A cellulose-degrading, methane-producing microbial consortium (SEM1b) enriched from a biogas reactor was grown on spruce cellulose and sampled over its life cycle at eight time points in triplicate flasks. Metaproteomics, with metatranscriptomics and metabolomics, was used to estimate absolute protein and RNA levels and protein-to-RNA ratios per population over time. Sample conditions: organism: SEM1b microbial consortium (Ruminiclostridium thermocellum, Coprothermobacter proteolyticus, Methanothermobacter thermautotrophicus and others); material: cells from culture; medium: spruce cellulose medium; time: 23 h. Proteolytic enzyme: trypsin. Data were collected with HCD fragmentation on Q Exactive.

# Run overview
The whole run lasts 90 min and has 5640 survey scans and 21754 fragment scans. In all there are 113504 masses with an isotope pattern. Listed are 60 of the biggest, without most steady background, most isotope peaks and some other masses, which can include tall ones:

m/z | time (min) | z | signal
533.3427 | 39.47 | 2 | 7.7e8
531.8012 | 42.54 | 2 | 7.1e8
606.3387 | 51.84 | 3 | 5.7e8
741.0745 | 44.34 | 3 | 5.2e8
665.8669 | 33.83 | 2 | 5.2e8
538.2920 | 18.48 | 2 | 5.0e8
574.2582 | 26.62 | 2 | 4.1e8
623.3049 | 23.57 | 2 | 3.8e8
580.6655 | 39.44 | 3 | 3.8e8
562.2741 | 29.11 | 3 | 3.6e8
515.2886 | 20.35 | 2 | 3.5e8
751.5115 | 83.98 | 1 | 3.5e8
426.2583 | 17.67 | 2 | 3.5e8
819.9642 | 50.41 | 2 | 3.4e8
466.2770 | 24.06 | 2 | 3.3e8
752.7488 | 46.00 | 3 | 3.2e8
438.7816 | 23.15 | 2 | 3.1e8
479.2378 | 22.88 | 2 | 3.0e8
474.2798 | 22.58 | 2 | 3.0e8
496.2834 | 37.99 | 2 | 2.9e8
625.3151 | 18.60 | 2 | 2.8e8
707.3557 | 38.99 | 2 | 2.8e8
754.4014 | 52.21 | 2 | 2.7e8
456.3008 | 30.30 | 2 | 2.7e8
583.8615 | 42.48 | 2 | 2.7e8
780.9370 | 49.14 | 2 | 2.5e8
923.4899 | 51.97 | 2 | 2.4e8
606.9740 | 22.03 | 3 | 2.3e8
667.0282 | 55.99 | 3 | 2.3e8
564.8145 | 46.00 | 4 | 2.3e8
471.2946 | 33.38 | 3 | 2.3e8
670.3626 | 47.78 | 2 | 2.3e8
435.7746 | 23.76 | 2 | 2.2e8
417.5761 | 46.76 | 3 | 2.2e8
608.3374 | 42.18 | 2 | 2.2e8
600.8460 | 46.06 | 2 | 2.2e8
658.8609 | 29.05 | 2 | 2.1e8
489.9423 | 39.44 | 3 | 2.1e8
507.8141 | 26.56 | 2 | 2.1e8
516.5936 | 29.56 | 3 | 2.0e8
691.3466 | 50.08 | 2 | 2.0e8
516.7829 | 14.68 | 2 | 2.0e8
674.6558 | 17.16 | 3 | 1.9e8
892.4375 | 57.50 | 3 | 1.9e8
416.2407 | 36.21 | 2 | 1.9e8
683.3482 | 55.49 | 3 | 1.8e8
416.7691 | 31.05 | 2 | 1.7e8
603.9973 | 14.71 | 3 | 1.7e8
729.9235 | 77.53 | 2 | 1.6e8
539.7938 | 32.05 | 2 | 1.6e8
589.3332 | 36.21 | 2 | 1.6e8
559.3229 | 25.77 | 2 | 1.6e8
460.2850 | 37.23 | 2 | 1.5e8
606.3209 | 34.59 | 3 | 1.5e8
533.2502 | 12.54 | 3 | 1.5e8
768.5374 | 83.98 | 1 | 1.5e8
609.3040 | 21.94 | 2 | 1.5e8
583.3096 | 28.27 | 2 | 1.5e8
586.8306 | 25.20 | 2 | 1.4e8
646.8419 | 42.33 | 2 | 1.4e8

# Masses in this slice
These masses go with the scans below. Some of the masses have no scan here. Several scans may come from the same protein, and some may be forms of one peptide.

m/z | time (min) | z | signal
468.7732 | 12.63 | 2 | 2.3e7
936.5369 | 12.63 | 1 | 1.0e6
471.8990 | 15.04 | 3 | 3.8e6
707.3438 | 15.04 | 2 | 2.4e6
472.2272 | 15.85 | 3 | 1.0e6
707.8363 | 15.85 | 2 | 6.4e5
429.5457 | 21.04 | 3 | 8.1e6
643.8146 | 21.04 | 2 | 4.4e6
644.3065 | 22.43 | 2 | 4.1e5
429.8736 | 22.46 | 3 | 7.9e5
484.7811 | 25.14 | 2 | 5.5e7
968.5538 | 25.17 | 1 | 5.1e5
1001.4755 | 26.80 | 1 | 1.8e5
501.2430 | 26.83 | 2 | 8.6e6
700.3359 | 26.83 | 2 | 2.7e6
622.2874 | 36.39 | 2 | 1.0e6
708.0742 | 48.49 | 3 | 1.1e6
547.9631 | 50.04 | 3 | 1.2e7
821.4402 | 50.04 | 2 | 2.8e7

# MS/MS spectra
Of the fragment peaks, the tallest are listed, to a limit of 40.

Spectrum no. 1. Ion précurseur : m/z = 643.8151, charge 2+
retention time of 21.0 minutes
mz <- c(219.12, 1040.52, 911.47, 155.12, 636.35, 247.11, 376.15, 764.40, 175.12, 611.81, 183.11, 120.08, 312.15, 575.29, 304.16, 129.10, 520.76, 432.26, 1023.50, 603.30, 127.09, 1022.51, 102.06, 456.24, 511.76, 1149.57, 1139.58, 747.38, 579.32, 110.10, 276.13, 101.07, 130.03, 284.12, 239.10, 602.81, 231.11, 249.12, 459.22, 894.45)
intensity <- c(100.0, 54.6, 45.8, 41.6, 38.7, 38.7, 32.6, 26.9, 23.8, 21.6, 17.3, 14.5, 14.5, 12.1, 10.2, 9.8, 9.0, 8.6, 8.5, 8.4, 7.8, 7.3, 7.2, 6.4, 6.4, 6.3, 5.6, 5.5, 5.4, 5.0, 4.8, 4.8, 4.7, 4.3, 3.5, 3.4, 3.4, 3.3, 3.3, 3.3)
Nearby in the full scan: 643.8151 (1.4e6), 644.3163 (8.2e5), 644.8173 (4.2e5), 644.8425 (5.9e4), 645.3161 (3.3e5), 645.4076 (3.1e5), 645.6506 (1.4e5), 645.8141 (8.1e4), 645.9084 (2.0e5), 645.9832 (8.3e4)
Interpretation: M(+15.99)VEFQGFKER
Estimated probability: 99%
Peak annotations: 175.12 y1 +R; 304.16 y2 +E; 432.26 y3 +K; 579.32 y4 +F; 636.35 y5 +G; 764.40 y6 +Q; 911.47 y7 +F; 456.24 y7 2+; 1040.52 y8 +E; 520.76 y8 2+; 1139.58 y9 +V; 247.11 b2 +M(+15.99)V; 376.15 b3 +E; 747.38 y6-NH3; 894.45 y7-NH3; 1022.51 y8-H2O; 511.76 y8-H2O 2+; 183.11 b2-CH4SO; 312.15 b3-CH4SO; 459.22 b4-CH4SO; 219.12 a2; 611.81 parent-CH4SO 2+; 276.13 internal FQ; 101.07 imm Q; 102.06 imm E; 120.08 imm F

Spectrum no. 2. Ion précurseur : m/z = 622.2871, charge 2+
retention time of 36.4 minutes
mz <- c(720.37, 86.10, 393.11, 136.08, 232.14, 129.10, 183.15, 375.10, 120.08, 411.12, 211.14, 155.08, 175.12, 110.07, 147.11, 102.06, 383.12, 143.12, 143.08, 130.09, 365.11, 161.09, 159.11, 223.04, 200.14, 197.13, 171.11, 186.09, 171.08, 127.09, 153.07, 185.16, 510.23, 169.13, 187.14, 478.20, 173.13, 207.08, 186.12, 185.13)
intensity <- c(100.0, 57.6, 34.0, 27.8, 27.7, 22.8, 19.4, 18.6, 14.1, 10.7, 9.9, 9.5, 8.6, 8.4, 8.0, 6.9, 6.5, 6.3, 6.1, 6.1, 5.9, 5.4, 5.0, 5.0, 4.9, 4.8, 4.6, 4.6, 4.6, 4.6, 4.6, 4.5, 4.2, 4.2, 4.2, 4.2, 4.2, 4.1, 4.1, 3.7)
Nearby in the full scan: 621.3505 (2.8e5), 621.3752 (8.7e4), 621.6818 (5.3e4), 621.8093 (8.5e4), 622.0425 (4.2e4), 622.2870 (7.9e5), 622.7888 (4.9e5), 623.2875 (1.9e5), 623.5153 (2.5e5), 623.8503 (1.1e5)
Interpretation: AC(+47.98)STIPLYDGR
Estimated probability: 90%
Peak annotations: 175.12 y1 +R; 232.14 y2 +G; 510.23 y4 +YD; 720.37 y6 +PL; 223.04 b2 +AC(+47.98); 411.12 b4 +ST; 393.11 b4-H2O; 383.12 a4; 183.15 internal IP-CO; 211.14 internal IP; 86.10 imm L/I; 136.08 imm Y

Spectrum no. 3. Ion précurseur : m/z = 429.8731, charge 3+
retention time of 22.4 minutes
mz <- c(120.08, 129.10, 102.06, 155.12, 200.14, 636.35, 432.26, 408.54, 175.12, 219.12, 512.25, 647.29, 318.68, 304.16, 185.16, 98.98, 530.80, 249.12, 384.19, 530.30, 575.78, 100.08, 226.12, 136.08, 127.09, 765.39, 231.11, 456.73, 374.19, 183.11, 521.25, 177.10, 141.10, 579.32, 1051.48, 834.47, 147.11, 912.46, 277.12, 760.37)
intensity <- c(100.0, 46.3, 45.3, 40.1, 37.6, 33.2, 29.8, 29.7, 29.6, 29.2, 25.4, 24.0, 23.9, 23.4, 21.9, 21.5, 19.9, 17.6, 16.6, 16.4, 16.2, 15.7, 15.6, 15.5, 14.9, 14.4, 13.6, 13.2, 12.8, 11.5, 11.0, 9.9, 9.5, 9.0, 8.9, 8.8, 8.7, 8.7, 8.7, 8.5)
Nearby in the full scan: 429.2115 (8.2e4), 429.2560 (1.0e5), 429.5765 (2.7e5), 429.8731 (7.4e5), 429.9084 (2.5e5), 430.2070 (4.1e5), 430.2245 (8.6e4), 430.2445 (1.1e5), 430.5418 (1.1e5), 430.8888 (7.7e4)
Relative to scan 1, the neutral mass is about 0.98 Da heavier. Shared peaks include that scan's y1, y2, y3, y4 and y5. Shifted by that mass, divided by the ion's charge: that scan's y6 to 765.39, y7 to 912.46, y7 2+ to 456.73, y8 2+ to 521.25.
Interpretation: M(+15.99)VEFQ(+0.98)GFKER
Estimated probability: 99%
Peak annotations: 175.12 y1 +R; 304.16 y2 +E; 432.26 y3 +K; 579.32 y4 +F; 636.35 y5 +G; 318.68 y5 2+; 765.39 y6 +Q(+0.98); 912.46 y7 +F; 456.73 y7 2+; 521.25 y8 2+ +E; 374.19 y6-H2O 2+; 512.25 y8-H2O 2+; 183.11 b2-CH4SO; 219.12 a2; 408.54 parent-CH4SO 3+; 249.12 internal EF-CO; 277.12 internal EF; 102.06 imm E; 120.08 imm F

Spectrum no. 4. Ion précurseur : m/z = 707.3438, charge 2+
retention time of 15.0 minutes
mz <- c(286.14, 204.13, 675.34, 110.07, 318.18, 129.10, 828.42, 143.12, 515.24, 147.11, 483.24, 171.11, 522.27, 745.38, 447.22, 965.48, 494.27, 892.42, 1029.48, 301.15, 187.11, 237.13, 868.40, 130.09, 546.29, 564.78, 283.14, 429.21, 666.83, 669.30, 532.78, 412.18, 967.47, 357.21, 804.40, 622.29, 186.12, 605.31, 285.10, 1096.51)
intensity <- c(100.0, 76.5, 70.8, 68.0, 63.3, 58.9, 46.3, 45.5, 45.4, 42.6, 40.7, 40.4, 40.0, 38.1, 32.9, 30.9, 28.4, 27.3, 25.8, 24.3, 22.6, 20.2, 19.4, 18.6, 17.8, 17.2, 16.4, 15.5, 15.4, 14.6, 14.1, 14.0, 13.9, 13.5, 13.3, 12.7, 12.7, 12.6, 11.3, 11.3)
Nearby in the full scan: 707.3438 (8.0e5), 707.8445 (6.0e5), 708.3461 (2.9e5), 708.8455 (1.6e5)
Interpretation: GLDVHM(+15.99)AQVENGK
Estimated probability: 99%
Peak annotations: 147.11 y1 +K; 204.13 y2 +G; 318.18 y3 +N; 447.22 y4 +E; 546.29 y5 +V; 745.38 y7 +AQ; 892.42 y8 +M(+15.99); 1029.48 y9 +H; 515.24 y9 2+; 564.78 y10 2+ +V; 622.29 y11 2+ +D; 171.11 b2 +GL; 286.14 b3 +D; 522.27 b5 +VH; 669.30 b6 +M(+15.99); 868.40 b8 +AQ; 967.47 b9 +V; 1096.51 b10 +E; 129.10 y1-H2O; 130.09 y1-NH3; 186.12 y2-H2O; 187.11 y2-NH3; 301.15 y3-NH3; 429.21 y4-H2O; 828.42 y8-CH4SO; 965.48 y9-CH4SO; 483.24 y9-CH4SO 2+; 532.78 y10-CH4SO 2+; 605.31 b6-CH4SO; 804.40 b8-CH4SO; 143.12 a2; 494.27 a5; 675.34 parent-CH4SO 2+; 237.13 internal VH; 285.10 internal HM(+15.99); 110.07 imm H

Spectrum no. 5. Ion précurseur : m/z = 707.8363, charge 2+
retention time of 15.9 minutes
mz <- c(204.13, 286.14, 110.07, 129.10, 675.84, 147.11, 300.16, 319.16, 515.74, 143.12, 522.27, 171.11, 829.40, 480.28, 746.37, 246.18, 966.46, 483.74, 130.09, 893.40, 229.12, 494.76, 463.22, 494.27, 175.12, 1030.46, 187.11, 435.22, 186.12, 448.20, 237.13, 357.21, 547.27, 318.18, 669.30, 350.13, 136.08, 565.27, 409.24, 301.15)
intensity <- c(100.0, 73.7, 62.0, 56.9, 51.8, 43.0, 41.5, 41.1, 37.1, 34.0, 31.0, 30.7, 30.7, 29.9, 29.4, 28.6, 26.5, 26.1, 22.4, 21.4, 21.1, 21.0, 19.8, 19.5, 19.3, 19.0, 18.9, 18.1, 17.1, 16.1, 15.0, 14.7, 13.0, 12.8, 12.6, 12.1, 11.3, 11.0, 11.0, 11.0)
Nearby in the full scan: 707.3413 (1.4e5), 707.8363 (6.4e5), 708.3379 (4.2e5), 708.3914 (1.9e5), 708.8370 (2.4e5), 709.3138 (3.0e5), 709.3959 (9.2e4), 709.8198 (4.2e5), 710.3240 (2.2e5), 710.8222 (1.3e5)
Relative to scan 4, this peptide measures about 0.99 Da heavier. Recurring here: scan 4's b2, b3, b5, b6, y1 and y2. Moved by the same mass: scan 4's y3 to 319.16, y4 to 448.20, y5 to 547.27, y7 to 746.37, y8 to 893.40.
Interpretation: GLDVHM(+15.99)AQVEN(+0.98)GK
Estimated probability: 98%
Peak annotations: 147.11 y1 +K; 204.13 y2 +G; 319.16 y3 +N(+0.98); 448.20 y4 +E; 547.27 y5 +V; 746.37 y7 +AQ; 893.40 y8 +M(+15.99); 1030.46 y9 +H; 515.74 y9 2+; 565.27 y10 2+ +V; 171.11 b2 +GL; 286.14 b3 +D; 522.27 b5 +VH; 669.30 b6 +M(+15.99); 129.10 y1-H2O; 130.09 y1-NH3; 186.12 y2-H2O; 187.11 y2-NH3; 301.15 y3-H2O; 829.40 y8-CH4SO; 966.46 y9-CH4SO; 483.74 y9-CH4SO 2+; 143.12 a2; 494.27 a5; 675.84 parent-CH4SO 2+; 229.12 internal LD; 237.13 internal VH; 110.07 imm H

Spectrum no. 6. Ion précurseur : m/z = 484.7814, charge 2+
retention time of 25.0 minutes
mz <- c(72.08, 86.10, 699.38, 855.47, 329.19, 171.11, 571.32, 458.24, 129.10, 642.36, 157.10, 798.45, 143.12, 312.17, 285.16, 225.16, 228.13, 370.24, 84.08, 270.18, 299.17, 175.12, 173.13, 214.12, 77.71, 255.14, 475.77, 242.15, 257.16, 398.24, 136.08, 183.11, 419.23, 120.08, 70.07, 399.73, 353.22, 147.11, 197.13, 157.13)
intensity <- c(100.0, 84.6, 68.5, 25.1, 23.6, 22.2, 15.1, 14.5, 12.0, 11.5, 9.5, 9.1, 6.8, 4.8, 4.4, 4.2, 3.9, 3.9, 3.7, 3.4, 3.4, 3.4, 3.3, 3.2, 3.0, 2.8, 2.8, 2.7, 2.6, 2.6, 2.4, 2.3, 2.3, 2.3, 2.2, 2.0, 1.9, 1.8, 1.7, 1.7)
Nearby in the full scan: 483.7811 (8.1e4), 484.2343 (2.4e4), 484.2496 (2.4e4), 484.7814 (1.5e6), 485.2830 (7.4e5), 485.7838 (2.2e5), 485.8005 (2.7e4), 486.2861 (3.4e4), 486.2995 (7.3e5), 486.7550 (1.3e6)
Interpretation: LGVGAIEGPR
Estimated probability: 99%
Peak annotations: 175.12 y1 +R; 329.19 y3 +GP; 458.24 y4 +E; 571.32 y5 +I; 642.36 y6 +A; 699.38 y7 +G; 798.45 y8 +V; 399.73 y8 2+; 855.47 y9 +G; 171.11 b2 +LG; 270.18 b3 +V; 398.24 b5 +GA; 255.14 y2-NH3; 312.17 y3-NH3; 419.23 y9-H2O 2+; 143.12 a2; 370.24 a5; 475.77 parent-H2O 2+; 129.10 internal GV-CO; 157.10 internal GV; 214.12 internal GVG; 228.13 internal VGA; 242.15 internal GAI; 285.16 internal GVGA; 70.07 imm P; 72.08 imm V; 86.10 imm L/I

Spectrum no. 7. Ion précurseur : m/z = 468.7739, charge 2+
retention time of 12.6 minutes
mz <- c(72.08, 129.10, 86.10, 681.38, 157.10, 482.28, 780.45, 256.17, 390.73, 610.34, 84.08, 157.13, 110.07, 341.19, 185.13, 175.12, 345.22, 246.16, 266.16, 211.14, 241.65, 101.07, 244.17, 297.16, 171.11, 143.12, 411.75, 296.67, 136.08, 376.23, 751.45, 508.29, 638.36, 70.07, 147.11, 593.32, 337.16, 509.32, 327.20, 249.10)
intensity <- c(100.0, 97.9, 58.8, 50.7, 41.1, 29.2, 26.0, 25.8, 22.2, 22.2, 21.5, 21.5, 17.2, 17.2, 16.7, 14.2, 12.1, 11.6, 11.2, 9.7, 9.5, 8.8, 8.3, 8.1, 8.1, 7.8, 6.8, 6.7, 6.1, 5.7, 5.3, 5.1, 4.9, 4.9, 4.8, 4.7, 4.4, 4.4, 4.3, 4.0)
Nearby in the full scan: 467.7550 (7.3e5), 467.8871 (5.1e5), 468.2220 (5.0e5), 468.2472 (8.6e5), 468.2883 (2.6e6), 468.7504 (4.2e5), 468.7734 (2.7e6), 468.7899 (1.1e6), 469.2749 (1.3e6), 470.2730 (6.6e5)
Interpretation: GVVAQHVAR
Estimated probability: 99%
Peak annotations: 175.12 y1 +R; 246.16 y2 +A; 345.22 y3 +V; 482.28 y4 +H; 241.65 y4 2+; 610.34 y5 +Q; 681.38 y6 +A; 341.19 y6 2+; 780.45 y7 +V; 390.73 y7 2+; 157.10 b2 +GV; 256.17 b3 +V; 327.20 b4 +A; 593.32 y5-NH3; 297.16 y5-NH3 2+; 129.10 a2; 143.12 internal VA-CO; 171.11 internal VA; 337.16 internal AQH; 72.08 imm V; 101.07 imm Q; 110.07 imm H

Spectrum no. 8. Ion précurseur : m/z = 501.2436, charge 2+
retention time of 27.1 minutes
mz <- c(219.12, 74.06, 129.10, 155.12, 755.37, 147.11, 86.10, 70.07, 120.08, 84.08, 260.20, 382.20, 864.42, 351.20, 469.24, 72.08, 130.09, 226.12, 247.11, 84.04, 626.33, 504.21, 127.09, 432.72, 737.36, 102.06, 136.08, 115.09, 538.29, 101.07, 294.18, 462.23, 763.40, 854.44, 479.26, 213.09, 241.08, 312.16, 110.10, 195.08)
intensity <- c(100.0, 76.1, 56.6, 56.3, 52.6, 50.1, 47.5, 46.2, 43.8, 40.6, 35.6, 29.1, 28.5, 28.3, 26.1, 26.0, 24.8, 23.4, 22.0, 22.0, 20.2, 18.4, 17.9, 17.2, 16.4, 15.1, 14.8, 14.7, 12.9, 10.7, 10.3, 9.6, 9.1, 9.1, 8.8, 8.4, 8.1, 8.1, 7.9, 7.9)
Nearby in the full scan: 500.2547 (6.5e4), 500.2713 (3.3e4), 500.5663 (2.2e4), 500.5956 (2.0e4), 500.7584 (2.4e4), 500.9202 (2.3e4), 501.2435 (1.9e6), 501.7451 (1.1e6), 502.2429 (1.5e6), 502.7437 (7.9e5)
Against scan 1, the neutral mass is about 285.14 Da lighter. The peaks in common include scan 1's b2. Moved by the same mass: scan 1's y3 to 147.11 (y1 here), y4 to 294.18 (y2 here), y5 to 351.20 (y3 here), y6 to 479.26 (y4 here), y7 to 626.33 (y5 here).
Interpretation: M(+15.99)VEFQGFK
Estimated probability: 99%
Peak annotations: 147.11 y1 +K; 294.18 y2 +F; 351.20 y3 +G; 479.26 y4 +Q; 626.33 y5 +F; 755.37 y6 +E; 854.44 y7 +V; 247.11 b2 +M(+15.99)V; 129.10 y1-H2O; 130.09 y1-NH3; 462.23 y4-NH3; 737.36 y6-H2O; 312.16 b3-CH4SO; 219.12 a2; 469.24 parent-CH4SO 2+; 72.08 imm V; 84.04 imm E-H2O; 84.08 imm K-NH3; 101.07 imm Q; 102.06 imm E; 120.08 imm F

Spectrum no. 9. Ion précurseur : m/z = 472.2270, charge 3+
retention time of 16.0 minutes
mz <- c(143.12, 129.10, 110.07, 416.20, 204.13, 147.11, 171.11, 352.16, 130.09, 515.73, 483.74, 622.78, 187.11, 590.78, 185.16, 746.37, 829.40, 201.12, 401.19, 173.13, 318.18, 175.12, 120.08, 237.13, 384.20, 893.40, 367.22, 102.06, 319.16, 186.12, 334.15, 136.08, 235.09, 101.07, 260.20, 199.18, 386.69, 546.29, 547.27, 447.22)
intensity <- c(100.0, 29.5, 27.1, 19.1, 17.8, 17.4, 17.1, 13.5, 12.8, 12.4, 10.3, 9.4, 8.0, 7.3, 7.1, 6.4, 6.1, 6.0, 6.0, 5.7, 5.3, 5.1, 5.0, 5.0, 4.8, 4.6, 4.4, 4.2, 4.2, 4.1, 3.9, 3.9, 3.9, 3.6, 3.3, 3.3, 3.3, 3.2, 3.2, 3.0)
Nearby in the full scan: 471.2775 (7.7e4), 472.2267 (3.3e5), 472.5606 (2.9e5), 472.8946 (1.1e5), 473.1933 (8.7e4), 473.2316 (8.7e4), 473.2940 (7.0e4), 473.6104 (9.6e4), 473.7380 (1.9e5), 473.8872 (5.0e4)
The same neutral mass as scan 5, in a different charge state and at about the same time. A modification may sit on another residue here, which would move the fragments between the two sites. Recurring here: that scan's b2, y1, y2, y7, y8 and y9 2+.
Interpretation: GLDVHM(+15.99)AQ(+0.98)VENGK
Estimated probability: 65%
Lower-ranked matches: GLDVHM(+15.99)AQVEN(+0.98)GK (35%)
The peaks do not settle the modification site.
Peak annotations (first sequence): 147.11 y1 +K; 204.13 y2 +G; 318.18 y3 +N; 447.22 y4 +E; 546.29 y5 +V; 746.37 y7 +AQ(+0.98); 893.40 y8 +M(+15.99); 515.73 y9 2+ +H; 622.78 y11 2+ +DV; 171.11 b2 +GL; 129.10 y1-H2O; 130.09 y1-NH3; 186.12 y2-H2O; 187.11 y2-NH3; 829.40 y8-CH4SO; 483.74 y9-CH4SO 2+; 590.78 y11-CH4SO 2+; 143.12 a2; 237.13 internal VH; 352.16 internal DVH; 102.06 imm E; 110.07 imm H

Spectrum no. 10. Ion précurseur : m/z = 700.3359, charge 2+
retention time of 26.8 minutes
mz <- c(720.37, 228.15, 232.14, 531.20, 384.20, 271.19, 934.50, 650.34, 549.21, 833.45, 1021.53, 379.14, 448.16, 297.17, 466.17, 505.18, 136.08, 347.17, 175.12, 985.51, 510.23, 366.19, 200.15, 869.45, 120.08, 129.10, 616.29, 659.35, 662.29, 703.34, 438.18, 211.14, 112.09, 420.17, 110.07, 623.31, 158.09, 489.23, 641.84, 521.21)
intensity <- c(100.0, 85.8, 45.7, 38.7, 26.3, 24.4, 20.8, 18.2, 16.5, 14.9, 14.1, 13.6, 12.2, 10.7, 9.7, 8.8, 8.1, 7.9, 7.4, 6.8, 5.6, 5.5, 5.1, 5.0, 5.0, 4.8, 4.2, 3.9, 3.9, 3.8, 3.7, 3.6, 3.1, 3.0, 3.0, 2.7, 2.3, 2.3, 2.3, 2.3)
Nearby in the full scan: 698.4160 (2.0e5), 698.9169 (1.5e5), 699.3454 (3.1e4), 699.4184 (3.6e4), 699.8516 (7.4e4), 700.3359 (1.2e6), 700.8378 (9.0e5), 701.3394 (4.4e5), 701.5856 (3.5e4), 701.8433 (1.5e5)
Compared with scan 2, this peptide measures about 156.10 Da heavier. Shared peaks include that scan's y1, y2, y4 and y6. Shifted by that mass: that scan's b2 to 379.14 (b3 here).
Interpretation: RAC(+47.98)STIPLYDGR
Estimated probability: 85%
Lower-ranked matches: anything else (15%)
Peak annotations: 175.12 y1 +R; 232.14 y2 +G; 347.17 y3 +D; 510.23 y4 +Y; 623.31 y5 +L; 720.37 y6 +P; 833.45 y7 +I; 934.50 y8 +T; 1021.53 y9 +S; 228.15 b2 +RA; 379.14 b3 +C(+47.98); 466.17 b4 +S; 158.09 y1-NH3; 703.34 y6-NH3; 448.16 b4-H2O; 549.21 b5-H2O; 662.29 b6-H2O; 200.15 a2; 438.18 a4; 211.14 internal IP; 489.23 internal PLYD; 112.09 imm R-NH3; 136.08 imm Y

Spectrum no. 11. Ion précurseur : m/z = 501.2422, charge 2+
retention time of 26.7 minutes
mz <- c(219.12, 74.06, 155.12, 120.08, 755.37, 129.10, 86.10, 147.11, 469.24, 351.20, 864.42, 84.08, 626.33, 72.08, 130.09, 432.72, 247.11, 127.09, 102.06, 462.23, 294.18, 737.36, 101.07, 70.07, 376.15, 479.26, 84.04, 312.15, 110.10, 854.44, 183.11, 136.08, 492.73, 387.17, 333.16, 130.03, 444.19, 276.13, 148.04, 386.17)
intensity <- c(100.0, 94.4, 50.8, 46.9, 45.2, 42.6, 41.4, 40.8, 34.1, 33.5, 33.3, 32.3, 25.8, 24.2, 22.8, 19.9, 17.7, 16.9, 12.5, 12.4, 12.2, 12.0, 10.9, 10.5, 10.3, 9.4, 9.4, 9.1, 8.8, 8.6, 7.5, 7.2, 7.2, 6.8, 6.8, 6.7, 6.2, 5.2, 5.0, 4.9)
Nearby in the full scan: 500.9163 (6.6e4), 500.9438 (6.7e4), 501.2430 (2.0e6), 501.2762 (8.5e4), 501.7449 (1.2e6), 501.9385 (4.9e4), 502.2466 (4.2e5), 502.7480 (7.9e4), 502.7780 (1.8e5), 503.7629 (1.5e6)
The same precursor as scan 8 and at about the same time. Recurring here: that scan's b2, y1, y2, y3, y4, y5, y6 and y7.
Interpretation: M(+15.99)VEFQGFK
Estimated probability: 99%
Peak annotations: 147.11 y1 +K; 294.18 y2 +F; 351.20 y3 +G; 479.26 y4 +Q; 626.33 y5 +F; 755.37 y6 +E; 854.44 y7 +V; 247.11 b2 +M(+15.99)V; 376.15 b3 +E; 129.10 y1-H2O; 130.09 y1-NH3; 462.23 y4-NH3; 737.36 y6-H2O; 183.11 b2-CH4SO; 312.15 b3-CH4SO; 219.12 a2; 469.24 parent-CH4SO 2+; 492.73 parent-NH3 2+; 276.13 internal FQ; 333.16 internal FQG; 72.08 imm V; 84.04 imm E-H2O; 84.08 imm K-NH3; 101.07 imm Q; 102.06 imm E; 120.08 imm F

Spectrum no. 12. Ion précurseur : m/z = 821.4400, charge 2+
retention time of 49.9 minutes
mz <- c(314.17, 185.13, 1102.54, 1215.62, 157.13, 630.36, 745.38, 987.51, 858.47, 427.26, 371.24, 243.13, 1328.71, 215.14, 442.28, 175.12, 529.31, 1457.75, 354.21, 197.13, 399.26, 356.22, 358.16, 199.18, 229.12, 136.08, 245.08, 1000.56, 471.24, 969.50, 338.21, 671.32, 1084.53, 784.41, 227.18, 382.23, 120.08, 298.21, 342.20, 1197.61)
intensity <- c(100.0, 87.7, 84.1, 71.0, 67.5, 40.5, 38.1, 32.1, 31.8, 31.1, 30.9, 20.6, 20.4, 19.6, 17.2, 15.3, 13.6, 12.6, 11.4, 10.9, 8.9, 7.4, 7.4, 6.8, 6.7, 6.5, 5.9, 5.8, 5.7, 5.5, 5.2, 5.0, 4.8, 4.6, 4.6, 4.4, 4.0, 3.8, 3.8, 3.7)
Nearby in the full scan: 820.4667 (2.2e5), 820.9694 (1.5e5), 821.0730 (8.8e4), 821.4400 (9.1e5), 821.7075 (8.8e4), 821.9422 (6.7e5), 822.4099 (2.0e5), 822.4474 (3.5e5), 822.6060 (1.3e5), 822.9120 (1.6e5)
Interpretation: AIEILDELDTSAPVR
Estimated probability: 99%
Peak annotations: 175.12 y1 +R; 371.24 y3 +PV; 442.28 y4 +A; 529.31 y5 +S; 630.36 y6 +T; 745.38 y7 +D; 858.47 y8 +L; 987.51 y9 +E; 1102.54 y10 +D; 1215.62 y11 +L; 1328.71 y12 +I; 1457.75 y13 +E; 185.13 b2 +AI; 314.17 b3 +E; 427.26 b4 +I; 784.41 b7 +LDE; 354.21 y3-NH3; 969.50 y9-H2O; 1084.53 y10-H2O; 1197.61 y11-H2O; 157.13 a2; 399.26 a4; 197.13 internal PV; 199.18 internal IL-CO; 215.14 internal IE-CO; 227.18 internal IL; 229.12 internal LD; 243.13 internal IE; 245.08 internal DE; 338.21 internal IEI-H2O; 342.20 internal ILD; 356.22 internal IEI; 358.16 internal LDE; 471.24 internal EILD

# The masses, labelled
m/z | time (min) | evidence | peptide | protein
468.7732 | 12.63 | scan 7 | GVVAQHVAR | frhA
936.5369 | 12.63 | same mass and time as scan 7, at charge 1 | GVVAQHVAR | frhA
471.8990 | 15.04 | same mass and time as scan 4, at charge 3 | GLDVHM(+15.99)AQVENGK | frhA
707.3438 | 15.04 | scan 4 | GLDVHM(+15.99)AQVENGK | frhA
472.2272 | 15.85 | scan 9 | GLDVHM(+15.99)AQ(+0.98)VENGK (site uncertain) | frhA
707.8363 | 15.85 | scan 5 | GLDVHM(+15.99)AQVEN(+0.98)GK | frhA
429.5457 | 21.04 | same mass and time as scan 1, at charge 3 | M(+15.99)VEFQGFKER | frhA
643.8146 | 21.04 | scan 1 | M(+15.99)VEFQGFKER | frhA
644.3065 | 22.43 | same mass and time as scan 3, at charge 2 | M(+15.99)VEFQ(+0.98)GFKER | frhA
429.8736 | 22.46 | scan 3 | M(+15.99)VEFQ(+0.98)GFKER | frhA
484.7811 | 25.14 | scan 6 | LGVGAIEGPR | frhA
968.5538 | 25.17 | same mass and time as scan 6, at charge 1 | LGVGAIEGPR | frhA
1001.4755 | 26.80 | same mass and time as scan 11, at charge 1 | M(+15.99)VEFQGFK | frhA
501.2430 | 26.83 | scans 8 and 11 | M(+15.99)VEFQGFK | frhA
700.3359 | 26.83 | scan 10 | RAC(+47.98)STIPLYDGR | frhA
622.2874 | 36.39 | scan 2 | AC(+47.98)STIPLYDGR | frhA
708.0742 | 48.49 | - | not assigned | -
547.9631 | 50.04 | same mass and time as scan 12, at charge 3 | AIEILDELDTSAPVR | frhA
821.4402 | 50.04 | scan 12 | AIEILDELDTSAPVR | frhA

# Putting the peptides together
- Scans 1, 2, 3, 4, 5, 6, 7, 8, 9, 10, 11 and 12: 8 peptides of Coenzyme F420 hydrogenase subunit alpha (frhA, P19496, Methanothermobacter thermautotrophicus). These scans cover residues 244-255, 265-283, 294-308 and 319-341 of its 405 residues.